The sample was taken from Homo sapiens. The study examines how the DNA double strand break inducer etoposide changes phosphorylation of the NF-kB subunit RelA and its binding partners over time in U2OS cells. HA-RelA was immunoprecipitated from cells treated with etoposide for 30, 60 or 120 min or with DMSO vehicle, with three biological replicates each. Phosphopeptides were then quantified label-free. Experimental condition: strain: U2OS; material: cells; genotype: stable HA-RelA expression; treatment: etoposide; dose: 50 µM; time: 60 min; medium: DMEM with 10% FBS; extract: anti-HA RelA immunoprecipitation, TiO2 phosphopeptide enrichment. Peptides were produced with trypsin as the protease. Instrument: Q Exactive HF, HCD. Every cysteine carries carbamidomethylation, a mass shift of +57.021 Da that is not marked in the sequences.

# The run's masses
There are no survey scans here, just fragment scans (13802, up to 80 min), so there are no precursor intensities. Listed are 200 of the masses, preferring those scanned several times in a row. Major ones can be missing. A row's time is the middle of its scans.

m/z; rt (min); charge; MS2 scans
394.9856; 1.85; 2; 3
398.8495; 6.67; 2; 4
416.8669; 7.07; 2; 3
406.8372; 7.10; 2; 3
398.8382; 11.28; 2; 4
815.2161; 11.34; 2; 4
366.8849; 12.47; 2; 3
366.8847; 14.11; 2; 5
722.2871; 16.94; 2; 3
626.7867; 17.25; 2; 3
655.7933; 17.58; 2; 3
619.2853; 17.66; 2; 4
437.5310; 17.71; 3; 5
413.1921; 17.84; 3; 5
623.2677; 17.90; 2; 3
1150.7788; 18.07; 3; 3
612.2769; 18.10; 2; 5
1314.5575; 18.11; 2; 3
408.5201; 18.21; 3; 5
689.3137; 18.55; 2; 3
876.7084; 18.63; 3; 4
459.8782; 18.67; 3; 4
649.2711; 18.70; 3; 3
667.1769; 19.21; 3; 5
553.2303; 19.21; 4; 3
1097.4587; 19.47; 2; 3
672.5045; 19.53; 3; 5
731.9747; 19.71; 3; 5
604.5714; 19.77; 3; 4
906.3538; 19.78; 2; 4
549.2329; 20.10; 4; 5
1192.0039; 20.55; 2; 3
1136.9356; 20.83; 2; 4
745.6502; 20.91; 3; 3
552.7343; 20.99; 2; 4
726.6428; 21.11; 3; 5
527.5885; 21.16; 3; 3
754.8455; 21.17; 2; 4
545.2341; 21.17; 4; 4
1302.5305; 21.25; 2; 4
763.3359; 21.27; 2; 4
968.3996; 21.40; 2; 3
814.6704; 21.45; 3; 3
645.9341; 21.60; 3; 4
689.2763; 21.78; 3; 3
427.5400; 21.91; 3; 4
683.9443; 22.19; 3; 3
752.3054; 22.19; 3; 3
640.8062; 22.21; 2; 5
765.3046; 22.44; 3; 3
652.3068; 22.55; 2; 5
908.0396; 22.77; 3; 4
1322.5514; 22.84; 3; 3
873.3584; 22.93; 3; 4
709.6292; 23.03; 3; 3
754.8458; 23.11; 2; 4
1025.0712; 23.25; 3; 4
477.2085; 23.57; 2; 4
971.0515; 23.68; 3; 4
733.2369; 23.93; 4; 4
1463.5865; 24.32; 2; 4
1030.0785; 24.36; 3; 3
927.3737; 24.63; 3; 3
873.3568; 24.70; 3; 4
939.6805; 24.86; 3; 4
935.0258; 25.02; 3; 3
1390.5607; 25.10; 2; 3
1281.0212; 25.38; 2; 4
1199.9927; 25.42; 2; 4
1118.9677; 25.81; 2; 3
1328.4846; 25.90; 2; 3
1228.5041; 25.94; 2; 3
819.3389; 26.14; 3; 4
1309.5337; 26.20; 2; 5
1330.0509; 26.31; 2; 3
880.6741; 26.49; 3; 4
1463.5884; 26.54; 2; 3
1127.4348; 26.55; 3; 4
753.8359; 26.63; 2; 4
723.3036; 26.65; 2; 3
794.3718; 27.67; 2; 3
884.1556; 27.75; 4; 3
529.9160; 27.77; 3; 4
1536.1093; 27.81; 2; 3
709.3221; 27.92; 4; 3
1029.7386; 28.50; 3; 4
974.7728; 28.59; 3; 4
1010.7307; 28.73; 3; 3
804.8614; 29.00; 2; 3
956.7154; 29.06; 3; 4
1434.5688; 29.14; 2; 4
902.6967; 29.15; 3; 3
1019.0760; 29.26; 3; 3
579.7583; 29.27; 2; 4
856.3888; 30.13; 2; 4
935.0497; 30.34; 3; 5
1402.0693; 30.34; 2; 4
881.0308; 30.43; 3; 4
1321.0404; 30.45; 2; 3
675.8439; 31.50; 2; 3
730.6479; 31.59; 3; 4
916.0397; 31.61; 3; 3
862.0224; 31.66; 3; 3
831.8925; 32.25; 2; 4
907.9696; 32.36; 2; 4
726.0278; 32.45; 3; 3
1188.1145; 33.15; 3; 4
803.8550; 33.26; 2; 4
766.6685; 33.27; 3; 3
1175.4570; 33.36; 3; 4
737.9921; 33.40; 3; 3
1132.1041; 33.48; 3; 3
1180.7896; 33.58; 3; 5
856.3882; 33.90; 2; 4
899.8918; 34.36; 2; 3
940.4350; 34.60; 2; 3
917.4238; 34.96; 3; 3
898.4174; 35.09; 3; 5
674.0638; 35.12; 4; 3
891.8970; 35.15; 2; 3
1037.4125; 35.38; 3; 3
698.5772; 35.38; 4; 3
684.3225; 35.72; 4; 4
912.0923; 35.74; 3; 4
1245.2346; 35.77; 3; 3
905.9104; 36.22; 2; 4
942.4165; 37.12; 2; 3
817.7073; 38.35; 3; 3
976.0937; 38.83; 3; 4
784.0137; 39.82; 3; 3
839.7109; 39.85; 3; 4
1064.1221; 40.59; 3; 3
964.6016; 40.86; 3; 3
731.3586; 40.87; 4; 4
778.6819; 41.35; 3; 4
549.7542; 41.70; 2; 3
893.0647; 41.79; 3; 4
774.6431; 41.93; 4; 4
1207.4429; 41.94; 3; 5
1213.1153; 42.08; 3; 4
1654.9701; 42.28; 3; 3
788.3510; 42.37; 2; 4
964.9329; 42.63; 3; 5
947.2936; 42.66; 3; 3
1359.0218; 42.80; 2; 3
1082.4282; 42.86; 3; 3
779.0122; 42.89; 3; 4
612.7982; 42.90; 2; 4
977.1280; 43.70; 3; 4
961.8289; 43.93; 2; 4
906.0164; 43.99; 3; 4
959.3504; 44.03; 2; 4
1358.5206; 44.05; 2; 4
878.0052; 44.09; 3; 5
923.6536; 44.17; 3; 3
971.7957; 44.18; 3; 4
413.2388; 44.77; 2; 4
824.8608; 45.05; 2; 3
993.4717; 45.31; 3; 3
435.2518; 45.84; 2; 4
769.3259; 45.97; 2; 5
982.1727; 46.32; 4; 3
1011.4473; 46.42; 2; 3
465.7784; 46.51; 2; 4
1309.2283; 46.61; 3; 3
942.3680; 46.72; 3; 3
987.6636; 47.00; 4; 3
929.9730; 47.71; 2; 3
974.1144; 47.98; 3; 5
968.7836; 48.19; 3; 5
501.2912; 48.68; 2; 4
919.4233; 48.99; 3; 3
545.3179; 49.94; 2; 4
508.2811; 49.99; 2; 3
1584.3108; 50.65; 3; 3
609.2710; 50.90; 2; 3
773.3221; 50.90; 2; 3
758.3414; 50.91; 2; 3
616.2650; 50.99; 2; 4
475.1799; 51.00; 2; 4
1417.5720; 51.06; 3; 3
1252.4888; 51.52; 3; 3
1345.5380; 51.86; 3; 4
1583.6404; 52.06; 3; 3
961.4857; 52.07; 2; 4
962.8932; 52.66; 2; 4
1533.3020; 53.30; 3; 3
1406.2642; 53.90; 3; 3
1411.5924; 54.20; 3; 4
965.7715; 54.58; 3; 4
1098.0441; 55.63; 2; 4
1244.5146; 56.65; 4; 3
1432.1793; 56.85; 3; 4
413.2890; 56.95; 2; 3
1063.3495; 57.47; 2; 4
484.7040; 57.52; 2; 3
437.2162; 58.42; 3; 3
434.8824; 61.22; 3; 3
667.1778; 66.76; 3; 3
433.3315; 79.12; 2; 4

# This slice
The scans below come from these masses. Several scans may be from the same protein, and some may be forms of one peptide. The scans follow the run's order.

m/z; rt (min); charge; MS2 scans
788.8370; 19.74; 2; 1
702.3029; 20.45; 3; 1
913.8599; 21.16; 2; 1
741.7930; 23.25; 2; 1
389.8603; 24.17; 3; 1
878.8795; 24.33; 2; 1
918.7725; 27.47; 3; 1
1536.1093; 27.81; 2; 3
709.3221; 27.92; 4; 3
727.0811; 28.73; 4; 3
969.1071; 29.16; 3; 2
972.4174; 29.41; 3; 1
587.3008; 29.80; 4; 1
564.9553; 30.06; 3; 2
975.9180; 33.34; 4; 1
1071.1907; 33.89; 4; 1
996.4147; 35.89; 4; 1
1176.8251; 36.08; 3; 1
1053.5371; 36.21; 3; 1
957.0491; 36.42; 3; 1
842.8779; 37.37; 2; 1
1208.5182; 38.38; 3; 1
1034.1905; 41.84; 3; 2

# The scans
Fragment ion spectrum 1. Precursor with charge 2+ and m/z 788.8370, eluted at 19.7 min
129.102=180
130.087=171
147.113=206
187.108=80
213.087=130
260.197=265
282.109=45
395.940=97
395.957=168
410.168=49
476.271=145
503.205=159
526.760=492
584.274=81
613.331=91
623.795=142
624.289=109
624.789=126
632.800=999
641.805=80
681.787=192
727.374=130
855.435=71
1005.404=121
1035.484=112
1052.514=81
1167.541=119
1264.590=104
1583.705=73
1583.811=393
Potential peptides:
1. VDPDS(+79.97)QQNHSEIK - confident, 99%
Assigned peaks:
m/z 129.102: y1-H2O
m/z 130.087: y1-NH3
m/z 147.113: y1
m/z 187.108: a2
m/z 213.087: internal DP
m/z 260.197: y2
m/z 476.271: y4
m/z 526.760: y9-H3PO4²⁺
m/z 584.274: y10-H3PO4²⁺
m/z 613.331: y5
m/z 632.800: y11-H3PO4²⁺
m/z 681.787: y11²⁺
m/z 727.374: y6
m/z 855.435: y7
m/z 1052.514: y9-H3PO4
m/z 1167.541: y10-H3PO4
m/z 1264.590: y11-H3PO4

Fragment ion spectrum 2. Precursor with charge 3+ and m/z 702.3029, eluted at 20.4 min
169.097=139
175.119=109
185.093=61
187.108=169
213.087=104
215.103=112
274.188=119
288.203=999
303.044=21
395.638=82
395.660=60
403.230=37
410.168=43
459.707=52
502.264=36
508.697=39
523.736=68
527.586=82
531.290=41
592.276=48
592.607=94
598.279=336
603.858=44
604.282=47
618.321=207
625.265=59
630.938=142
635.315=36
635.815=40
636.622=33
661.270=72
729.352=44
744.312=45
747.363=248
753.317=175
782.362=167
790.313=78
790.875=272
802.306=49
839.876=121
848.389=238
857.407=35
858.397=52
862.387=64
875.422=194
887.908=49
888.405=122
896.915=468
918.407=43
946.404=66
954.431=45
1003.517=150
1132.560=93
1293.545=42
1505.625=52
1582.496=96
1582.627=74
Potential peptides:
1. VDPDS(+79.97)QNHEKQESQDLR - confident, 99%
Assigned peaks:
m/z 175.119: y1
m/z 185.093: internal DP-CO
m/z 187.108: a2
m/z 213.087: internal DP
m/z 215.103: b2
m/z 288.203: y2
m/z 403.230: y3
m/z 502.264: y8²⁺
m/z 531.290: y4
m/z 618.321: y5
m/z 630.938: y15³⁺
m/z 635.315: y10²⁺
m/z 635.815: y10²⁺ 13C
m/z 729.352: y6-H2O
m/z 747.363: y6
m/z 790.875: y13-H3PO4²⁺
m/z 848.389: y14-H3PO4²⁺
m/z 857.407: y7-H2O
m/z 858.397: y7-NH3
m/z 875.422: y7
m/z 896.915: y15-H3PO4²⁺
m/z 954.431: y16-H3PO4²⁺
m/z 1003.517: y8
m/z 1132.560: y9

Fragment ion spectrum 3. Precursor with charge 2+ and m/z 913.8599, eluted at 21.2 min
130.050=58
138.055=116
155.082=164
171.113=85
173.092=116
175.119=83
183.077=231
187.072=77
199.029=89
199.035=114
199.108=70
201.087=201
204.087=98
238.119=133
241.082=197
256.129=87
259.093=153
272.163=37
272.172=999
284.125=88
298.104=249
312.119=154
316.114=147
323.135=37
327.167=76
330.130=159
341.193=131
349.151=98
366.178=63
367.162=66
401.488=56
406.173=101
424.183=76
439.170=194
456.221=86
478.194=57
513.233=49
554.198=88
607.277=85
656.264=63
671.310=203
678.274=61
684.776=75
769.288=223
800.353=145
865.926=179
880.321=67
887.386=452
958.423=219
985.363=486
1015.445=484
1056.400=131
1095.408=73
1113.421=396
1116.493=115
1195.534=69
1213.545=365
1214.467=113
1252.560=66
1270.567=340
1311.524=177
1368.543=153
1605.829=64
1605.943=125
Potential peptides:
1. EAEEGPTGASESQDS(+79.97)PR - confident, 99%
Assigned peaks:
m/z 155.082: internal GP
m/z 171.113: internal PT-CO
m/z 173.092: a2
m/z 175.119: y1
m/z 183.077: b2-H2O
m/z 187.072: internal EG
m/z 199.108: internal PT
m/z 201.087: b2
m/z 238.119: internal GPT-H2O
m/z 241.082: internal EE-H2O
m/z 256.129: internal GPT
m/z 259.093: internal EE
m/z 272.172: y2
m/z 284.125: internal EGP
m/z 298.104: internal EEG-H2O
m/z 312.119: b3-H2O
m/z 316.114: internal EEG
m/z 327.167: internal PTGA
m/z 330.130: b3
m/z 341.193: y3-H3PO4
m/z 439.170: y3
m/z 456.221: y4-H3PO4
m/z 554.198: y4
m/z 607.277: y12-H3PO4²⁺
m/z 656.264: y12²⁺
m/z 671.310: y6-H3PO4
m/z 684.776: y13²⁺
m/z 769.288: y6
m/z 800.353: y7-H3PO4
m/z 880.321: y7-H2O
m/z 887.386: y8-H3PO4
m/z 958.423: y9-H3PO4
m/z 985.363: y8
m/z 1015.445: y10-H3PO4
m/z 1056.400: y9
m/z 1095.408: y10-H2O
m/z 1113.421: y10
m/z 1116.493: y11-H3PO4
m/z 1213.545: y12-H3PO4
m/z 1214.467: y11
m/z 1270.567: y13-H3PO4
m/z 1311.524: y12
m/z 1368.543: y13

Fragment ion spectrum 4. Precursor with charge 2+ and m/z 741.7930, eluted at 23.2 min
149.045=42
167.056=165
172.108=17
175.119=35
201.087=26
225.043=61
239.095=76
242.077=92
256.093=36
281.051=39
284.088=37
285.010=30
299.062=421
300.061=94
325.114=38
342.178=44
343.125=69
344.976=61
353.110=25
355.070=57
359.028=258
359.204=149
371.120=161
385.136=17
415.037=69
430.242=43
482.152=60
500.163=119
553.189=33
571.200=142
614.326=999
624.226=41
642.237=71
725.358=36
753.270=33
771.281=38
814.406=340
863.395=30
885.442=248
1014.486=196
Potential peptides:
1. DS(+79.97)GEEAAEPSAPSR - confident, 99%
Assigned peaks:
m/z 175.119: y1
m/z 201.087: internal EA
m/z 242.077: b3-H3PO4
m/z 342.178: y3-NH3
m/z 359.204: y3
m/z 371.120: b4-H3PO4
m/z 430.242: y4
m/z 500.163: b5-H3PO4
m/z 571.200: b6-H3PO4
m/z 614.326: y6
m/z 642.237: b7-H3PO4
m/z 725.358: y7-H2O
m/z 771.281: b8-H3PO4
m/z 814.406: y8
m/z 885.442: y9
m/z 1014.486: y10

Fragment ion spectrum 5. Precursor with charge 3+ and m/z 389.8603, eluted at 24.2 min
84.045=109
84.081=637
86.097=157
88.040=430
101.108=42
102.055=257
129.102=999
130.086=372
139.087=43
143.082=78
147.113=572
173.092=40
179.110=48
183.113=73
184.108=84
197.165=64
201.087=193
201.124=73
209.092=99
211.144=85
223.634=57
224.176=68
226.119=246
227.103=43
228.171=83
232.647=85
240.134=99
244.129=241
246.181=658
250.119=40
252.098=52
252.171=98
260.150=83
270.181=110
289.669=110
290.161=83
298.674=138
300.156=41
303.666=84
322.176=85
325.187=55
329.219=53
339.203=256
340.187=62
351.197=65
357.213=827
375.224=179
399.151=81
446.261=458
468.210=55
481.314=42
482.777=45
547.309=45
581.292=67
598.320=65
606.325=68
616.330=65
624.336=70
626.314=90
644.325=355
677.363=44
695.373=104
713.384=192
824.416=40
Potential peptides:
1. DKLPS(+79.97)TAEVK - confident, 98%
Assigned peaks:
m/z 84.045: Imm-E-H2O
m/z 84.081: Imm-K-NH3
m/z 86.097: Imm-L/I
m/z 88.040: a1
m/z 101.108: Imm-K
m/z 102.055: Imm-E
m/z 129.102: y1-H2O
m/z 130.086: y1-NH3
m/z 147.113: y1
m/z 173.092: internal TA
m/z 179.110: b3²⁺
m/z 201.087: internal AE
m/z 211.144: internal LP
m/z 223.634: y4²⁺
m/z 226.119: b2-H2O
m/z 227.103: b2-NH3
m/z 228.171: y2-H2O
m/z 244.129: b2
m/z 246.181: y2
m/z 300.156: internal AEV
m/z 329.219: a3
m/z 339.203: b3-H2O
m/z 340.187: b3-NH3
m/z 357.213: b3
m/z 375.224: y3
m/z 446.261: y4
m/z 547.309: y5
m/z 616.330: y6-H3PO4
m/z 624.336: b6-H3PO4
m/z 695.373: b7-H3PO4
m/z 713.384: y7-H3PO4
m/z 824.416: b8-H3PO4

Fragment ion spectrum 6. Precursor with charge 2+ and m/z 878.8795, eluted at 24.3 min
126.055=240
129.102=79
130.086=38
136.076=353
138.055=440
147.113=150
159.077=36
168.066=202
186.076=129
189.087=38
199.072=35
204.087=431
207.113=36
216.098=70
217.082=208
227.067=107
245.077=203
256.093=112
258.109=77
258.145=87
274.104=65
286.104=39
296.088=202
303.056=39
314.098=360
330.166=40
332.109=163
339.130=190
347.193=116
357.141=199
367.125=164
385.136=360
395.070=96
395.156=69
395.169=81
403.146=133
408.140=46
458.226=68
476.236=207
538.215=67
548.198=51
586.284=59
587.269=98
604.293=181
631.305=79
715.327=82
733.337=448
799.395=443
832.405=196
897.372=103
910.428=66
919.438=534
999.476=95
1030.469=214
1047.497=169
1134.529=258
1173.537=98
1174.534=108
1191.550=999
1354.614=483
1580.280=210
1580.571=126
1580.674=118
Potential peptides:
1. EDSAYGSQSVEQEAEK - confident, 99%
Assigned peaks:
m/z 129.102: y1-H2O
m/z 130.086: y1-NH3
m/z 136.076: Imm-Y
m/z 147.113: y1
m/z 159.077: internal SA
m/z 216.098: internal SQ
m/z 217.082: a2
m/z 227.067: b2-H2O
m/z 245.077: b2
m/z 256.093: internal DSA-H2O
m/z 258.109: internal EQ
m/z 258.145: y2-H2O
m/z 274.104: internal DSA
m/z 314.098: b3-H2O
m/z 330.166: y3-NH3
m/z 332.109: b3
m/z 347.193: y3
m/z 385.136: b4-H2O
m/z 403.146: b4
m/z 458.226: y4-H2O
m/z 476.236: y4
m/z 548.198: b5-H2O
m/z 586.284: y5-H2O
m/z 587.269: y5-NH3
m/z 604.293: y5
m/z 715.327: y6-H2O
m/z 733.337: y6
m/z 832.405: y7
m/z 919.438: y8
m/z 1030.469: y9-NH3
m/z 1047.497: y9
m/z 1134.529: y10
m/z 1173.537: y11-H2O
m/z 1174.534: y11-NH3
m/z 1191.550: y11
m/z 1354.614: y12

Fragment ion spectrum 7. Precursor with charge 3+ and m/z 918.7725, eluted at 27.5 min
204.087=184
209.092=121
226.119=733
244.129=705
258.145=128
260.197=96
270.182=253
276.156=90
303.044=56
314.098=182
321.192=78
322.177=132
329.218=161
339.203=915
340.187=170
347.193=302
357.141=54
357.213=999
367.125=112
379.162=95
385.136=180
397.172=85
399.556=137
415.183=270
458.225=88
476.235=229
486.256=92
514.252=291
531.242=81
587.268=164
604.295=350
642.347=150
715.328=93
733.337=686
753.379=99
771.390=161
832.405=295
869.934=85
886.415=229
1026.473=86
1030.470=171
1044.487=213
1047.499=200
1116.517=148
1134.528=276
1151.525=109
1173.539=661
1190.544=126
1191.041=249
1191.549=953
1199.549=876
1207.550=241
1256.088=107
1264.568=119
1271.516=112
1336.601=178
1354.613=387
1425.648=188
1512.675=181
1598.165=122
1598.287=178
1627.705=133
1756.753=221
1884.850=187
Relative to scan 6, this peptide measures about 997.55 Da heavier. Shared peaks include scan 6's y4, y5, y6, y7, y9, y10, y11 and y12.
Potential peptides:
1. DKLPSTEVKEDSAYGSQSVEQEAEK - confident, 99%
Assigned peaks:
m/z 226.119: b2-H2O
m/z 244.129: b2
m/z 258.145: y2-H2O
m/z 276.156: y2
m/z 329.218: a3
m/z 339.203: b3-H2O
m/z 340.187: b3-NH3
m/z 347.193: y3
m/z 357.213: b3
m/z 379.162: internal SAYG
m/z 415.183: internal PSTE
m/z 458.225: y4-H2O
m/z 476.235: y4
m/z 486.256: internal EVKE
m/z 514.252: internal PSTEV
m/z 587.268: y5-NH3
m/z 604.295: y5
m/z 642.347: b6
m/z 715.328: y6-H2O
m/z 733.337: y6
m/z 753.379: b7-H2O
m/z 771.390: b7
m/z 832.405: y7
m/z 1030.470: y9-NH3
m/z 1047.499: y9
m/z 1116.517: y10-H2O
m/z 1134.528: y10
m/z 1173.539: y11-H2O
m/z 1190.544: y22-H2O²⁺
m/z 1191.041: y22-NH3²⁺
m/z 1191.549: y11
m/z 1199.549: y22²⁺
m/z 1256.088: y23²⁺
m/z 1336.601: y12-H2O
m/z 1354.613: y12
m/z 1425.648: y13
m/z 1512.675: y14
m/z 1627.705: y15
m/z 1756.753: y16
m/z 1884.850: y17

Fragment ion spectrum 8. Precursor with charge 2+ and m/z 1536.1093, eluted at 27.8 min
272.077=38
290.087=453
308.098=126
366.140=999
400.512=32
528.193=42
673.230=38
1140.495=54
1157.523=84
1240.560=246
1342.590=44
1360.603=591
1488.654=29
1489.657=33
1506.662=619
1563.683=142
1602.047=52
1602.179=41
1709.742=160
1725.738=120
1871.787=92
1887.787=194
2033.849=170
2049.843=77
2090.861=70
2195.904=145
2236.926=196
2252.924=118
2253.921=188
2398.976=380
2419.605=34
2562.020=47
Potential peptides: no reliable match

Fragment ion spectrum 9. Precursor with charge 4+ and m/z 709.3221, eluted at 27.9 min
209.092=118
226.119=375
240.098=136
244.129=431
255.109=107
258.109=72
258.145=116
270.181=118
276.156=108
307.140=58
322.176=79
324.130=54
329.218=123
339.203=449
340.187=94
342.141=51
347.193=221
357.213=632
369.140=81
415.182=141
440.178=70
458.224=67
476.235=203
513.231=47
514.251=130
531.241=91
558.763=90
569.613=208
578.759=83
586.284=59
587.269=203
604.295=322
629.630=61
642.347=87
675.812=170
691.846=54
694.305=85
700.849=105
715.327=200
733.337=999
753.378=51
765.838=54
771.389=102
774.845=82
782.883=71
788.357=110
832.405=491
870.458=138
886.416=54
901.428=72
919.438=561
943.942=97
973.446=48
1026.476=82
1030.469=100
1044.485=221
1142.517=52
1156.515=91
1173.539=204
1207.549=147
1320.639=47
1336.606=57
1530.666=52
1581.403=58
Compared with scan 7, this peptide measures about 79.96 Da heavier. Recurring here: scan 7's b6, b7, y2, y3, y4, y5, y6 and y7.
Potential peptides:
1. DKLPSTEVKEDSAYGS(+79.97)QSVEQEAEK - leaning, 70%
2. DKLPSTEVKEDS(+79.97)AYGSQSVEQEAEK - doubtful, 25%
Assigned peaks under the best match:
m/z 226.119: b2-H2O
m/z 240.098: internal EQ-H2O
m/z 244.129: b2
m/z 258.109: internal EQ
m/z 258.145: y2-H2O
m/z 276.156: y2
m/z 329.218: a3
m/z 339.203: b3-H2O
m/z 340.187: b3-NH3
m/z 347.193: y3
m/z 357.213: b3
m/z 415.182: internal PSTE
m/z 458.224: y4-H2O
m/z 476.235: y4
m/z 514.251: internal PSTEV
m/z 558.763: y10-H3PO4²⁺
m/z 586.284: y5-H2O
m/z 587.269: y5-NH3
m/z 604.295: y5
m/z 642.347: b6
m/z 691.846: b13-H2O²⁺
m/z 700.849: b13²⁺
m/z 715.327: y6-H2O
m/z 733.337: y6
m/z 753.378: b7-H2O
m/z 771.389: b7
m/z 832.405: y7
m/z 870.458: b8
m/z 901.428: y8-H2O
m/z 919.438: y8
m/z 1030.469: y9-NH3
m/z 1173.539: y11-H3PO4
m/z 1336.606: y12-H3PO4

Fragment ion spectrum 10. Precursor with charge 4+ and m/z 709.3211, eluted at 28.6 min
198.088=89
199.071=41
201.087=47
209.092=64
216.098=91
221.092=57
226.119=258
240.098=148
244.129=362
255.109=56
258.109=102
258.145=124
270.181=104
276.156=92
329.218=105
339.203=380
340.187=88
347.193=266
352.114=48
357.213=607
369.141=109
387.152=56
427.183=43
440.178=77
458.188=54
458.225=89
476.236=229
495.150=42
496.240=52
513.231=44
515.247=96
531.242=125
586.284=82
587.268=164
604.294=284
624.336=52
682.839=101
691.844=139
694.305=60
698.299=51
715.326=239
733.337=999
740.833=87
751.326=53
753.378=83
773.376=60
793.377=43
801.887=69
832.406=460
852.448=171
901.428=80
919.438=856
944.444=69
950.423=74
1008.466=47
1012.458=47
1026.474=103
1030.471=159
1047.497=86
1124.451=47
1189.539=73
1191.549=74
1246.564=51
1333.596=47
Against scan 7, the neutral mass is about 79.96 Da heavier. Recurring here: that scan's y2, y3, y4, y5, y6, y7, y9 and y11.
Potential peptides:
1. DKLPST(+79.97)EVKEDSAYGSQSVEQEAEK - tentative, 55%
2. DKLPS(+79.97)TEVKEDSAYGSQSVEQEAEK - tentative, 45%
Assigned peaks under the best match:
m/z 198.088: internal SQ-H2O
m/z 201.087: internal EA
m/z 216.098: internal SQ
m/z 221.092: internal YG
m/z 226.119: b2-H2O
m/z 240.098: internal EQ-H2O
m/z 244.129: b2
m/z 258.109: internal EQ
m/z 258.145: y2-H2O
m/z 276.156: y2
m/z 329.218: a3
m/z 339.203: b3-H2O
m/z 340.187: b3-NH3
m/z 347.193: y3
m/z 357.213: b3
m/z 369.141: internal EQE-H2O
m/z 387.152: internal EQE
m/z 458.188: internal EQEA
m/z 458.225: y4-H2O
m/z 476.236: y4
m/z 495.150: internal PST(+79.97)E
m/z 515.247: y9-H2O²⁺
m/z 586.284: y5-H2O
m/z 587.268: y5-NH3
m/z 604.294: y5
m/z 624.336: b6-H3PO4
m/z 691.844: b13-H3PO4²⁺
m/z 715.326: y6-H2O
m/z 733.337: y6
m/z 740.833: b13²⁺
m/z 753.378: b7-H3PO4
m/z 773.376: b14-H3PO4²⁺
m/z 801.887: b15-H3PO4²⁺
m/z 832.406: y7
m/z 852.448: b8-H3PO4
m/z 901.428: y8-H2O
m/z 919.438: y8
m/z 950.423: b8
m/z 1030.471: y9-NH3
m/z 1047.497: y9
m/z 1191.549: y11

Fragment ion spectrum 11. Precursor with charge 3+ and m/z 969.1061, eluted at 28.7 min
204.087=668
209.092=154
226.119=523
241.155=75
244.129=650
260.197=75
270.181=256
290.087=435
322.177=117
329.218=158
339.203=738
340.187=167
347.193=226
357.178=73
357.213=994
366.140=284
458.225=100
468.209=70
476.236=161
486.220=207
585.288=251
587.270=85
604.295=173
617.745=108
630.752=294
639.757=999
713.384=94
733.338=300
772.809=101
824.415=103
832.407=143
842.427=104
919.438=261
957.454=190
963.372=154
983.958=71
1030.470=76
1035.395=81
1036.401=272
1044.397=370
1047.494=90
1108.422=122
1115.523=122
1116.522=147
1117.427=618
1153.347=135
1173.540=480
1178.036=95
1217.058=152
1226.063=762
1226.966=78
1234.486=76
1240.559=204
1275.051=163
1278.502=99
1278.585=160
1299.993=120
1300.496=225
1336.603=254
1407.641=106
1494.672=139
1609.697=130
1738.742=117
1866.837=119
Compared with scan 6, the neutral mass is about 1148.55 Da heavier. Shared peaks include that scan's y3, y4, y5, y6, y7, y8 and y9.
Potential peptides:
1. DKLPSTAEVKEDSAYGS(+79.97)QSVEQEAEK - confident, 99%
Assigned peaks:
m/z 226.119: b2-H2O
m/z 244.129: b2
m/z 329.218: a3
m/z 339.203: b3-H2O
m/z 340.187: b3-NH3
m/z 347.193: y3
m/z 357.178: internal VEQ
m/z 357.213: b3
m/z 458.225: y4-H2O
m/z 476.236: y4
m/z 486.220: internal VEQE
m/z 585.288: internal PSTAEV
m/z 587.270: y5-NH3
m/z 604.295: y5
m/z 713.384: b7
m/z 733.338: y6
m/z 824.415: b8-H2O
m/z 832.407: y7
m/z 842.427: b8
m/z 919.438: y8
m/z 1030.470: y9-NH3
m/z 1047.494: y9
m/z 1116.522: y10-H3PO4
m/z 1173.540: y11-H3PO4
m/z 1226.063: y23-H3PO4²⁺
m/z 1275.051: y23²⁺
m/z 1336.603: y12-H3PO4
m/z 1407.641: y13-H3PO4
m/z 1494.672: y14-H3PO4
m/z 1609.697: y15-H3PO4
m/z 1738.742: y16-H3PO4
m/z 1866.837: y17-H3PO4

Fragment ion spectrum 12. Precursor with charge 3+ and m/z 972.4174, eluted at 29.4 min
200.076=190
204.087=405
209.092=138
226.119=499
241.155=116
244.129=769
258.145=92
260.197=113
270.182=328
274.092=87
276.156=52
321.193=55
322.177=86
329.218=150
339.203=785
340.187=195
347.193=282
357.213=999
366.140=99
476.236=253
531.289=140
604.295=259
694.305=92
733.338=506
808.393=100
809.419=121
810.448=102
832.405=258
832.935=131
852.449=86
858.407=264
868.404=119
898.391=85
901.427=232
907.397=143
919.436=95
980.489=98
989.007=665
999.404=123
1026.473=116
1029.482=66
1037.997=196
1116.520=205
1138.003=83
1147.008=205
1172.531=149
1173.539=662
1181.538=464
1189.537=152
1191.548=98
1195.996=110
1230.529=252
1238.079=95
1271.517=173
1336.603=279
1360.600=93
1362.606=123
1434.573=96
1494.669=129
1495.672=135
Potential peptides:
1. DKLPST(+79.97)EVKEDSAYGSQS(+79.97)VEQEAEK as its M+1 isotope - tentative, 45%
2. DKLPS(+79.97)TEVKEDSAYGSQS(+79.97)VEQEAEK as its M+1 isotope - doubtful, 35%
3. DKLPSTEVKEDS(+79.97)AYGSQS(+79.97)VEQEAEK as its M+1 isotope - doubtful, 5%
Assigned peaks under the best match:
m/z 226.119: b2-H2O
m/z 244.129: b2
m/z 258.145: y2-H2O
m/z 276.156: y2
m/z 329.218: a3
m/z 339.203: b3-H2O
m/z 340.187: b3-NH3
m/z 347.193: y3
m/z 357.213: b3
m/z 476.236: y4
m/z 604.295: y5
m/z 733.338: y6
m/z 832.405: y7
m/z 852.449: b8-H3PO4
m/z 901.427: y8-H3PO4
m/z 999.404: y8
m/z 1029.482: y9-H3PO4
m/z 1116.520: y10-H3PO4
m/z 1173.539: y11-H3PO4
m/z 1230.529: y22-H3PO4²⁺
m/z 1271.517: y11
m/z 1336.603: y12-H3PO4
m/z 1434.573: y12
m/z 1494.669: y14-H3PO4
m/z 1495.672: y14-H3PO4 13C

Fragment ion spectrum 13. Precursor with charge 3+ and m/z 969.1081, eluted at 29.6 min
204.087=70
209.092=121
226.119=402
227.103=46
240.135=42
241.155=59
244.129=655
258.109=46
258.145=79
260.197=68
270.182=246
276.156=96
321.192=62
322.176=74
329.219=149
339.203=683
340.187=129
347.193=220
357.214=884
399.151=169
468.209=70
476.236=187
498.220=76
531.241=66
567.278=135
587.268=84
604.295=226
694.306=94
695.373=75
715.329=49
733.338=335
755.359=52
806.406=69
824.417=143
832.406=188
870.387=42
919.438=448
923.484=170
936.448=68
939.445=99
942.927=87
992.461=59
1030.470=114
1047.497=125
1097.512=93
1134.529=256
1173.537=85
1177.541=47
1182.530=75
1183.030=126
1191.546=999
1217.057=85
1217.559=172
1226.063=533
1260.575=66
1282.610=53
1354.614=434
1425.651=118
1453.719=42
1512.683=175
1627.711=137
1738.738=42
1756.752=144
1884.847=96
Same precursor as scan 11. A modification may sit on another residue here, which would move the fragments between the two sites. Shared peaks include scan 11's b3, y3, y4, y5, y6, y7, y8 and y9.
Potential peptides:
1. DKLPST(+79.97)AEVKEDSAYGSQSVEQEAEK - tentative, 60%
2. DKLPS(+79.97)TAEVKEDSAYGSQSVEQEAEK - tentative, 40%
Assigned peaks under the best match:
m/z 226.119: b2-H2O
m/z 227.103: b2-NH3
m/z 244.129: b2
m/z 258.109: internal EQ
m/z 258.145: y2-H2O
m/z 276.156: y2
m/z 329.219: a3
m/z 339.203: b3-H2O
m/z 340.187: b3-NH3
m/z 347.193: y3
m/z 357.214: b3
m/z 476.236: y4
m/z 587.268: y5-NH3
m/z 604.295: y5
m/z 695.373: b7-H3PO4
m/z 715.329: y6-H2O
m/z 733.338: y6
m/z 824.417: b8-H3PO4
m/z 832.406: y7
m/z 919.438: y8
m/z 923.484: b9-H3PO4
m/z 936.448: parent-H3PO4³⁺
m/z 942.927: y17²⁺
m/z 992.461: y18²⁺
m/z 1030.470: y9-NH3
m/z 1047.497: y9
m/z 1134.529: y10
m/z 1173.537: y11-H2O
m/z 1177.541: y22-H3PO4²⁺
m/z 1191.546: y11
m/z 1226.063: y23-H3PO4²⁺
m/z 1282.610: y24-H3PO4²⁺
m/z 1354.614: y12
m/z 1425.651: y13
m/z 1453.719: b14-H3PO4
m/z 1512.683: y14
m/z 1627.711: y15
m/z 1738.738: y16-H2O
m/z 1756.752: y16
m/z 1884.847: y17

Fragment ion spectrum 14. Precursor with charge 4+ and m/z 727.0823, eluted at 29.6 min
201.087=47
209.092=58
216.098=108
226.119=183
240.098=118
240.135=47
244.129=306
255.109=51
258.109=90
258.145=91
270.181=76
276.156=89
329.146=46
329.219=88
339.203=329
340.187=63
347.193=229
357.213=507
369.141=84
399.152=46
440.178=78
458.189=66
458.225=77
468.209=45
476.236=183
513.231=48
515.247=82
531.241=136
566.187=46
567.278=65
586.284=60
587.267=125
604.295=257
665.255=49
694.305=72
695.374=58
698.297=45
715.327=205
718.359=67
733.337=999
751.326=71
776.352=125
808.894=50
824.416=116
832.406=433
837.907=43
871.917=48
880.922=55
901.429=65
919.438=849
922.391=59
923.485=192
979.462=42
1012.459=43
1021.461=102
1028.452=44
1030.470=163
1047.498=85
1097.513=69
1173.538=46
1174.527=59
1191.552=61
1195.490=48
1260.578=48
The same neutral mass as scan 11, at another charge. A modification may sit on another residue here, which would move the fragments between the two sites. The peaks in common include scan 11's b3, y3, y4, y5, y6, y7, y8 and y9.
Potential peptides:
1. DKLPS(+79.97)TAEVKEDSAYGSQSVEQEAEK - tentative, 50%
2. DKLPST(+79.97)AEVKEDSAYGSQSVEQEAEK - tentative, 45%
Assigned peaks under the best match:
m/z 201.087: internal AE
m/z 216.098: internal SQ
m/z 226.119: b2-H2O
m/z 240.098: internal EQ-H2O
m/z 244.129: b2
m/z 258.109: internal EQ
m/z 258.145: y2-H2O
m/z 276.156: y2
m/z 329.146: internal QEA
m/z 329.219: a3
m/z 339.203: b3-H2O
m/z 340.187: b3-NH3
m/z 347.193: y3
m/z 357.213: b3
m/z 458.189: internal EQEA
m/z 458.225: y4-H2O
m/z 476.236: y4
m/z 515.247: y9-H2O²⁺
m/z 566.187: internal PS(+79.97)TAE
m/z 586.284: y5-H2O
m/z 587.267: y5-NH3
m/z 604.295: y5
m/z 665.255: internal PS(+79.97)TAEV
m/z 695.374: b7-H3PO4
m/z 715.327: y6-H2O
m/z 733.337: y6
m/z 776.352: b14²⁺
m/z 808.894: b15-H3PO4²⁺
m/z 824.416: b8-H3PO4
m/z 832.406: y7
m/z 880.922: b17-H3PO4²⁺
m/z 901.429: y8-H2O
m/z 919.438: y8
m/z 922.391: b8
m/z 923.485: b9-H3PO4
m/z 1021.461: b9
m/z 1028.452: b19-H2O²⁺
m/z 1030.470: y9-NH3
m/z 1047.498: y9
m/z 1173.538: y11-H2O
m/z 1174.527: y11-NH3
m/z 1191.552: y11
m/z 1260.578: b11-H2O

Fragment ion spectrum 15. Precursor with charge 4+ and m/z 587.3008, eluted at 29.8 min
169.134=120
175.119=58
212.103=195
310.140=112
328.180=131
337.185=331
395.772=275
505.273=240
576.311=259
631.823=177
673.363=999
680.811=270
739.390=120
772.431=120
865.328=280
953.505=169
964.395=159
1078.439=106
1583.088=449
Potential peptides:
1. RKELEEVS(+79.97)PETPVVPATTQR - tentative, 60%
2. RKELEEVSPET(+79.97)PVVPATTQR - doubtful, 30%
Assigned peaks under the best match:
m/z 175.119: y1
m/z 328.180: y6-H2O²⁺
m/z 337.185: y6²⁺
m/z 505.273: y4
m/z 576.311: y5
m/z 673.363: y6
m/z 680.811: b11-H2O²⁺
m/z 772.431: y7
m/z 953.505: b8-H3PO4

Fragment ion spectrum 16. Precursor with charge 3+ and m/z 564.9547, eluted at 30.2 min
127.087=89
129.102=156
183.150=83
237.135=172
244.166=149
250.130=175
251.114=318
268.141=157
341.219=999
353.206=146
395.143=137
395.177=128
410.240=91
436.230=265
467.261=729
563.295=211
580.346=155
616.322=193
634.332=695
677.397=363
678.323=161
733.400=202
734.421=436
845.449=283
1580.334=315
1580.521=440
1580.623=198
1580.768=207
Potential peptides:
1. TPHVQAVQGPLGS(+79.97)PPK - confident, 99%
Assigned peaks:
m/z 129.102: y1-H2O
m/z 237.135: internal HV
m/z 244.166: y2
m/z 341.219: y3
m/z 410.240: y4-H3PO4
m/z 436.230: internal HVQA
m/z 467.261: y5-H3PO4
m/z 563.295: b5
m/z 580.346: y6-H3PO4
m/z 616.322: b6-H2O
m/z 634.332: b6
m/z 677.397: y7-H3PO4
m/z 678.323: y6
m/z 733.400: b7
m/z 734.421: y8-H3PO4

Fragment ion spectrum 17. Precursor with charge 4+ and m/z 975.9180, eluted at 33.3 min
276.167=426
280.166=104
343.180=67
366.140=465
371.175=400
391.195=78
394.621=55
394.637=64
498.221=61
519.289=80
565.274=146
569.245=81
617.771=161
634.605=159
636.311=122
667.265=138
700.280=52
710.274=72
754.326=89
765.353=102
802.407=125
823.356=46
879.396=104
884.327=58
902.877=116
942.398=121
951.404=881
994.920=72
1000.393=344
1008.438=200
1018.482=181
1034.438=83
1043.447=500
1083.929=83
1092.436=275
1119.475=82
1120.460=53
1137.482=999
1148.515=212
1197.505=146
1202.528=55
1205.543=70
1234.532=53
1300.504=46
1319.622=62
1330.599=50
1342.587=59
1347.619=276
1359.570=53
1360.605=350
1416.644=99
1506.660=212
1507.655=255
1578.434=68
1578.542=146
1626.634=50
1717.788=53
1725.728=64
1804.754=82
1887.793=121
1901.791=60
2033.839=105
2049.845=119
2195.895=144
Potential peptides:
1. AGADIHAENEEPLCPLPSPPTSDSDS(+79.97)DSEGPEKDTR - fairly confident, 90%
Assigned peaks:
m/z 276.167: y2
m/z 371.175: internal PLC
m/z 391.195: y3
m/z 498.221: internal PPTSD
m/z 519.289: y4
m/z 565.274: b6
m/z 569.245: b11²⁺
m/z 617.771: b12²⁺
m/z 636.311: b7
m/z 667.265: y18³⁺
m/z 754.326: b14²⁺
m/z 765.353: b8
m/z 802.407: y7
m/z 879.396: b9
m/z 902.877: y17-H3PO4²⁺
m/z 994.920: y19-H3PO4²⁺
m/z 1000.393: y18²⁺
m/z 1008.438: b10
m/z 1018.482: y9
m/z 1043.447: y20-H3PO4²⁺
m/z 1083.929: y20-NH3²⁺
m/z 1092.436: y20²⁺
m/z 1119.475: b11-H2O
m/z 1120.460: b11-NH3
m/z 1137.482: b11
m/z 1148.515: y22-H3PO4²⁺
m/z 1197.505: y22²⁺
m/z 1202.528: y11-H3PO4
m/z 1234.532: b12
m/z 1300.504: y11
m/z 1319.622: a13
m/z 1330.599: b13-NH3
m/z 1347.619: b13
m/z 1507.655: b14
m/z 1717.788: b16
m/z 1804.754: y17-H3PO4
m/z 1901.791: y18-H3PO4

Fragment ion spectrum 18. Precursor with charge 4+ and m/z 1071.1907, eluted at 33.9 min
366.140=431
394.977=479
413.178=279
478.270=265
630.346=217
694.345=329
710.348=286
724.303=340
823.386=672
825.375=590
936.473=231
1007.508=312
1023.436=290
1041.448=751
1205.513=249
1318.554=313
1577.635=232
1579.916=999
Potential peptides:
1. HSTSPSLDSEYNEELNEDDSQS(+79.97)DEKDQDAIETDAM(+15.99)IK - tentative, 45%
2. HSTSPSLDSEYNEELNEDDS(+79.97)QSDEKDQDAIETDAM(+15.99)IK - tentative, 45%
Assigned peaks under the best match:
m/z 413.178: b4
m/z 478.270: y4
m/z 630.346: y6-CH4SO
m/z 694.345: y6
m/z 710.348: b7
m/z 724.303: b13²⁺
m/z 823.386: y7
m/z 825.375: b8
m/z 936.473: y8
m/z 1007.508: y9
m/z 1023.436: b10-H2O
m/z 1041.448: b10
m/z 1318.554: b12

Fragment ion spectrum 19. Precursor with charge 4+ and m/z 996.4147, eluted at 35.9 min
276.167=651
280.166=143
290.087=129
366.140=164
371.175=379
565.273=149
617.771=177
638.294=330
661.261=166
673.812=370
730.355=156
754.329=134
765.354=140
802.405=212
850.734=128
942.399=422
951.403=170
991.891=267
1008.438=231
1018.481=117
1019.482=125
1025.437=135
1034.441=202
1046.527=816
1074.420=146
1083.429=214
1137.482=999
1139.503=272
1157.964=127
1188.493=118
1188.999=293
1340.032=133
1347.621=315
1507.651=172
Potential peptides:
1. AGADIHAENEEPLCPLPS(+79.97)PPTSDSDS(+79.97)DSEGPEKDTR as its M+2 isotope - doubtful, 30%
2. AGADIHAENEEPLCPLPS(+79.97)PPTSDS(+79.97)DSDSEGPEKDTR as its M+2 isotope - doubtful, 25%
3. AGADIHAENEEPLCPLPS(+79.97)PPTS(+79.97)DSDSDSEGPEKDTR as its M+2 isotope - doubtful, 20%
4. AGADIHAENEEPLCPLPS(+79.97)PPT(+79.97)SDSDSDSEGPEKDTR as its M+2 isotope - doubtful, 5%
5. another sequence or form - doubtful, 20%
Assigned peaks under the best match:
m/z 276.167: y2
m/z 371.175: internal PLC
m/z 565.273: b6
m/z 617.771: b12²⁺
m/z 754.329: b14²⁺
m/z 765.354: b8
m/z 802.405: y7
m/z 951.403: y18-H3PO4²⁺
m/z 1008.438: b10
m/z 1018.481: y9
m/z 1019.482: y9 13C
m/z 1083.429: y20-H3PO4²⁺
m/z 1137.482: b11
m/z 1188.493: y22-H3PO4²⁺
m/z 1188.999: y22-H3PO4²⁺ 13C
m/z 1347.621: b13
m/z 1507.651: b14

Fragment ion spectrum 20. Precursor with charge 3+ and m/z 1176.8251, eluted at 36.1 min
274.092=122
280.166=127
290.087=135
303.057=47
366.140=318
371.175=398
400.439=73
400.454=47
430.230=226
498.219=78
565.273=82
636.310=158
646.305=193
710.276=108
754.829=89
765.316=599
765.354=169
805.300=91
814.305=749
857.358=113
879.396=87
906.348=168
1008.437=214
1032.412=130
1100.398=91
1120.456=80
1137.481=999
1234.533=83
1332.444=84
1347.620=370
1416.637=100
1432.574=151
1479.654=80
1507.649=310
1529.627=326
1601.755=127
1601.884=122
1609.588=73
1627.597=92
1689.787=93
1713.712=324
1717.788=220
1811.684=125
Against scan 17, this peptide measures about 372.19 Da lighter. Shared peaks include scan 17's b8, b9, b10, b11, b12, b13, b14 and b16. Shifted by that mass, divided by the ion's charge: that scan's y9 to 646.305 (y6 here), y18²⁺ to 814.305 (y15²⁺ here), y20²⁺ to 906.348 (y17²⁺ here).
Potential peptides:
1. AGADIHAENEEPLCPLPSPPTSDSDS(+79.97)DSEGPEK - tentative, 50%
2. AGADIHAENEEPLCPLPSPPTSDS(+79.97)DSDSEGPEK - tentative, 40%
Assigned peaks under the best match:
m/z 371.175: internal PLC
m/z 430.230: y4
m/z 498.219: internal PPTSD
m/z 565.273: b6
m/z 636.310: b7
m/z 646.305: y6
m/z 765.316: y15-H3PO4²⁺
m/z 765.354: b8
m/z 805.300: y15-H2O²⁺
m/z 814.305: y15²⁺
m/z 857.358: y17-H3PO4²⁺
m/z 879.396: b9
m/z 906.348: y17²⁺
m/z 1008.437: b10
m/z 1032.412: y10-H3PO4
m/z 1120.456: b11-NH3
m/z 1137.481: b11
m/z 1234.533: b12
m/z 1332.444: y12
m/z 1347.620: b13
m/z 1432.574: y14-H3PO4
m/z 1479.654: a14
m/z 1507.649: b14
m/z 1529.627: y15-H3PO4
m/z 1609.588: y15-H2O
m/z 1627.597: y15
m/z 1689.787: a16
m/z 1713.712: y17-H3PO4
m/z 1717.788: b16
m/z 1811.684: y17

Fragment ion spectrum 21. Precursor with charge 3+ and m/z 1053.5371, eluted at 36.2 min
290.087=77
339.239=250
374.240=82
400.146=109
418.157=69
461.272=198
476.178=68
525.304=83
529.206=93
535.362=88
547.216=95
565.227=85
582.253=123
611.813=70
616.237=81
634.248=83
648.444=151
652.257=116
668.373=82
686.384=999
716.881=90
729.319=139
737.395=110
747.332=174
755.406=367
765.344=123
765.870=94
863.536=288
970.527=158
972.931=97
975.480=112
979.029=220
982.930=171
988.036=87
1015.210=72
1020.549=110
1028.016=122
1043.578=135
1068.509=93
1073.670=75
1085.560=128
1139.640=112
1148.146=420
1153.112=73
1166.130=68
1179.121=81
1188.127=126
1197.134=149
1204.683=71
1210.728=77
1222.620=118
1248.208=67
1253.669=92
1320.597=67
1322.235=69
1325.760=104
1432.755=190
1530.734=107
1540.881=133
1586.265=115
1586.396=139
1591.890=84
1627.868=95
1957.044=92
Potential peptides:
1. ASDGSFSLPLKPVISQPIHDSKS(+79.97)PGASNLK as its M+1 isotope - fairly confident, 90%
Assigned peaks:
m/z 339.239: internal PLK
m/z 374.240: y3
m/z 400.146: b5-H2O
m/z 418.157: b5
m/z 461.272: y4
m/z 525.304: internal PVISQ
m/z 535.362: internal PLKPV
m/z 547.216: b6-H2O
m/z 565.227: b6
m/z 611.813: y12-H3PO4²⁺
m/z 634.248: b7-H2O
m/z 648.444: internal PLKPVI
m/z 652.257: b7
m/z 668.373: y7-H2O
m/z 686.384: y7
m/z 716.881: y14-H3PO4²⁺
m/z 747.332: b8-H2O
m/z 755.406: y8-H3PO4
m/z 765.344: b8
m/z 765.870: y14²⁺
m/z 970.527: y10-H3PO4
m/z 975.480: b10
m/z 979.029: b19-H2O²⁺
m/z 988.036: b19²⁺
m/z 1020.549: parent-H3PO4³⁺
m/z 1028.016: y19²⁺
m/z 1068.509: y10
m/z 1085.560: b11-H2O
m/z 1148.146: y22-H3PO4²⁺
m/z 1153.112: b22²⁺
m/z 1188.127: y22-H2O²⁺
m/z 1197.134: y22²⁺
m/z 1204.683: y23-H3PO4²⁺
m/z 1222.620: y12-H3PO4
m/z 1248.208: y24-H3PO4²⁺
m/z 1253.669: y23²⁺
m/z 1320.597: y12
m/z 1432.755: y14-H3PO4
m/z 1530.734: y14
m/z 1627.868: b16
m/z 1957.044: b19-H2O

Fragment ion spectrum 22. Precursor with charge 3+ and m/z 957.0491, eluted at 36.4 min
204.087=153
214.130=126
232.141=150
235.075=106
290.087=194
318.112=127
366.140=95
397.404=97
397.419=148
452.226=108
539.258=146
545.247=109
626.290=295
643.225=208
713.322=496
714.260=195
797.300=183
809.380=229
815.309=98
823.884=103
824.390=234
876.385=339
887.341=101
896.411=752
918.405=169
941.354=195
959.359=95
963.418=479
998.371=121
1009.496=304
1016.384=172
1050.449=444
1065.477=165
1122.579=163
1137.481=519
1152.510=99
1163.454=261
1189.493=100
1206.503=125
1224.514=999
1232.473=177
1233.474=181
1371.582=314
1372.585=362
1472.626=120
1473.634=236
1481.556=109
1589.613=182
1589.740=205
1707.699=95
Potential peptides:
1. RGS(+79.97)FDATGSGFSM(+15.99)TFSSSSYSSSGYGR - confident, 99%
Assigned peaks:
m/z 214.130: b2
m/z 232.141: y2
m/z 235.075: internal SM(+15.99)
m/z 452.226: y4
m/z 539.258: y5
m/z 545.247: b5-H3PO4
m/z 626.290: y6
m/z 643.225: b5
m/z 713.322: y7
m/z 714.260: b6
m/z 797.300: b7-H2O
m/z 815.309: b7
m/z 876.385: y8
m/z 918.405: b10-H3PO4
m/z 941.354: b9-H2O
m/z 959.359: b9
m/z 963.418: y9
m/z 998.371: b10-H2O
m/z 1016.384: b10
m/z 1050.449: y10
m/z 1065.477: b11-H3PO4
m/z 1137.481: y11
m/z 1152.510: b12-H3PO4
m/z 1163.454: b11
m/z 1206.503: y12-H2O
m/z 1224.514: y12
m/z 1232.473: b12-H2O
m/z 1233.474: b12-H2O 13C
m/z 1371.582: y13
m/z 1372.585: y13 13C
m/z 1472.626: y14

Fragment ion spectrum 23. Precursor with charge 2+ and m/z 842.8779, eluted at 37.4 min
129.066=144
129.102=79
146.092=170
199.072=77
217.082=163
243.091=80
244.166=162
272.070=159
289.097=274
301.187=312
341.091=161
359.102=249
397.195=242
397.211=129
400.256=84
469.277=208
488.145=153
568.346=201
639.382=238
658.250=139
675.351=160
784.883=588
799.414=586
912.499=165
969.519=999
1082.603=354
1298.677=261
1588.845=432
Potential peptides:
1. QCSELGICAVS(+79.97)VGPK - confident, 99%
Assigned peaks:
m/z 129.102: y1-H2O
m/z 199.072: internal SE-H2O
m/z 217.082: internal SE
m/z 244.166: y2
m/z 272.070: b2-NH3
m/z 289.097: b2
m/z 301.187: y3
m/z 359.102: b3-NH3
m/z 400.256: y4
m/z 469.277: y5-H3PO4
m/z 488.145: b4-NH3
m/z 568.346: y6-H3PO4
m/z 639.382: y7-H3PO4
m/z 658.250: b6-NH3
m/z 799.414: y8-H3PO4
m/z 912.499: y9-H3PO4
m/z 969.519: y10-H3PO4
m/z 1082.603: y11-H3PO4
m/z 1298.677: y13-H3PO4

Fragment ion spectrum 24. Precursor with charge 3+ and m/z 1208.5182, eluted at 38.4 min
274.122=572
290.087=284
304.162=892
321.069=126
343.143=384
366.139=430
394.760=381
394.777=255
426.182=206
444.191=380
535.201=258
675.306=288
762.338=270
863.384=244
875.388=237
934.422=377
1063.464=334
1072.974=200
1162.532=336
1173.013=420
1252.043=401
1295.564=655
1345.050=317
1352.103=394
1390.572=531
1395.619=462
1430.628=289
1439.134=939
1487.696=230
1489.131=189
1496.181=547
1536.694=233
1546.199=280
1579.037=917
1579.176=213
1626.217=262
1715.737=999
Potential peptides:
1. LCCTLSSLSSAAETGRDPLDS(+79.97)EEEATSGAQDER as its M+1 isotope - confident, 98%
Assigned peaks:
m/z 274.122: b2
m/z 304.162: y2
m/z 321.069: internal CC
m/z 535.201: b4
m/z 675.306: y6
m/z 762.338: y7
m/z 863.384: y8
m/z 934.422: y9
m/z 1063.464: y10
m/z 1072.974: y20-H3PO4²⁺
m/z 1162.532: b11-H2O
m/z 1173.013: y22-H3PO4²⁺
m/z 1252.043: y24-H3PO4²⁺
m/z 1295.564: y25-H3PO4²⁺
m/z 1345.050: b24²⁺
m/z 1352.103: y26-H3PO4²⁺
m/z 1390.572: y13-H3PO4
m/z 1395.619: y27-H3PO4²⁺
m/z 1439.134: y28-H3PO4²⁺
m/z 1546.199: y30-H3PO4²⁺
m/z 1626.217: y31-H3PO4²⁺
m/z 1715.737: y16-H3PO4

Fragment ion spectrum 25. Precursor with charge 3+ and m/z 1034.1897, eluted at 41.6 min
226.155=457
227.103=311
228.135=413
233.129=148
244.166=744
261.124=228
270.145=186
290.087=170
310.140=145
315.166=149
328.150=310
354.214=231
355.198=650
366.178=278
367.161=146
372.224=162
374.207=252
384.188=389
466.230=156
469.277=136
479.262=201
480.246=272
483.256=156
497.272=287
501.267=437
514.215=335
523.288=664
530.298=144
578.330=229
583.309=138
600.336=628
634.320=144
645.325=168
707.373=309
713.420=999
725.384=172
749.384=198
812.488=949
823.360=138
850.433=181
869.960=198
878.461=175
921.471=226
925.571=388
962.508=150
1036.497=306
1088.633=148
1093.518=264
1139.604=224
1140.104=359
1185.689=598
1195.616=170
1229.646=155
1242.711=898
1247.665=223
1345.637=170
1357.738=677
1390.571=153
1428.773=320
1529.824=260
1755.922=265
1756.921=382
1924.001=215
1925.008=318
Potential peptides:
1. LNSS(+79.97)IVEPKEPAPETADGPYLVIVEQPK - fairly confident, 90%
2. LNS(+79.97)SIVEPKEPAPETADGPYLVIVEQPK - doubtful, 5%
Assigned peaks under the best match:
m/z 226.155: y2-H2O
m/z 227.103: internal EP
m/z 228.135: b2
m/z 233.129: internal PY-CO
m/z 244.166: y2
m/z 261.124: internal PY
m/z 310.140: internal PET-H2O
m/z 315.166: b3
m/z 328.150: internal PET
m/z 354.214: y3-H2O
m/z 355.198: y3-NH3
m/z 372.224: y3
m/z 374.207: internal PYL
m/z 384.188: b4-H3PO4
m/z 483.256: y4-H2O
m/z 497.272: b5-H3PO4
m/z 501.267: y4
m/z 514.215: internal PETAD
m/z 523.288: internal PKEPA
m/z 583.309: y5-NH3
m/z 600.336: y5
m/z 713.420: y6
m/z 725.384: b7-H3PO4
m/z 812.488: y7
m/z 823.360: b7
m/z 878.461: y16²⁺
m/z 925.571: y8
m/z 962.508: y18²⁺
m/z 1088.633: y9
m/z 1139.604: y21²⁺
m/z 1140.104: y21²⁺ 13C
m/z 1185.689: y10
m/z 1195.616: y22-NH3²⁺
m/z 1242.711: y11
m/z 1247.665: b12-H3PO4
m/z 1345.637: b12
m/z 1357.738: y12
m/z 1428.773: y13
m/z 1529.824: y14
m/z 1755.922: y16
m/z 1756.921: y16 13C
m/z 1924.001: y18
m/z 1925.008: y18 13C

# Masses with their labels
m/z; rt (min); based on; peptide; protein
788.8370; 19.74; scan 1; VDPDS(+79.97)QQNHSEIK; NUSAP1
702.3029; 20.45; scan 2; VDPDS(+79.97)QNHEKQESQDLR; a variant or close relative of NUSAP1
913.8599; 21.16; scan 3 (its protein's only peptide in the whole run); EAEEGPTGASESQDS(+79.97)PR; SH3PXD2A (rests on one peptide)
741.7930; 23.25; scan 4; DS(+79.97)GEEAAEPSAPSR; NFKB2
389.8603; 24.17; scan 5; DKLPS(+79.97)TAEVK; NFKB2
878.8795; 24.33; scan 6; EDSAYGSQSVEQEAEK; NFKB2
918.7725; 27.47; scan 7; DKLPSTEVKEDSAYGSQSVEQEAEK; a variant or close relative of NFKB2
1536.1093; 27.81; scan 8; unknown; -
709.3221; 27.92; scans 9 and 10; DKLPSTEVKEDSAYGS(+79.97)QSVEQEAEK (site uncertain); a variant or close relative of NFKB2
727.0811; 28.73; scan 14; DKLPS(+79.97)TAEVKEDSAYGSQSVEQEAEK (site uncertain); NFKB2
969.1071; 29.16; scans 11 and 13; DKLPSTAEVKEDSAYGS(+79.97)QSVEQEAEK; NFKB2
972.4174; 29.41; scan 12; DKLPST(+79.97)EVKEDSAYGSQS(+79.97)VEQEAEK as its M+1 isotope (site uncertain); a variant or close relative of NFKB2
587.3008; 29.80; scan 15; RKELEEVS(+79.97)PETPVVPATTQR (site uncertain); PLEC
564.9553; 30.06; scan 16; TPHVQAVQGPLGS(+79.97)PPK; PLEC
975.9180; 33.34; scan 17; AGADIHAENEEPLCPLPSPPTSDSDS(+79.97)DSEGPEKDTR; NFKB2
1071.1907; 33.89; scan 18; HSTSPSLDSEYNEELNEDDSQS(+79.97)DEKDQDAIETDAM(+15.99)IK (site uncertain); RFC1
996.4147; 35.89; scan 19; AGADIHAENEEPLCPLPS(+79.97)PPTSDSDS(+79.97)DSEGPEKDTR as its M+2 isotope (site uncertain); NFKB2
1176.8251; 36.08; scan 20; AGADIHAENEEPLCPLPSPPTSDSDS(+79.97)DSEGPEK (site uncertain); NFKB2
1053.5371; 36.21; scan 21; ASDGSFSLPLKPVISQPIHDSKS(+79.97)PGASNLK as its M+1 isotope; NFKB2
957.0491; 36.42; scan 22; RGS(+79.97)FDATGSGFSM(+15.99)TFSSSSYSSSGYGR; PLEC
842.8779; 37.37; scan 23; QCSELGICAVS(+79.97)VGPK; NFKB2
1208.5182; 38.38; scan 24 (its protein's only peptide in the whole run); LCCTLSSLSSAAETGRDPLDS(+79.97)EEEATSGAQDER as its M+1 isotope; CFAP410 (rests on one peptide)
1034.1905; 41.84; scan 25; LNSS(+79.97)IVEPKEPAPETADGPYLVIVEQPK (site uncertain); NFKB2

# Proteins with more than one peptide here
- Scans 1 and 2: 2 peptides of Nucleolar and spindle-associated protein 1 (NUSAP1, Q9BXS6) or of its close relatives.
- Scans 4, 5, 6, 7, 9, 10, 11, 12, 13, 14, 17, 19, 20, 21, 23 and 25: 10 peptides of Nuclear factor NF-kappa-B p100 subunit (NFKB2, Q00653) or of its close relatives.
- Scans 15, 16 and 22: 3 peptides of Plectin (PLEC, Q15149). These scans cover residues 113-128, 142-161 and 4640-4666 of its 4684 residues.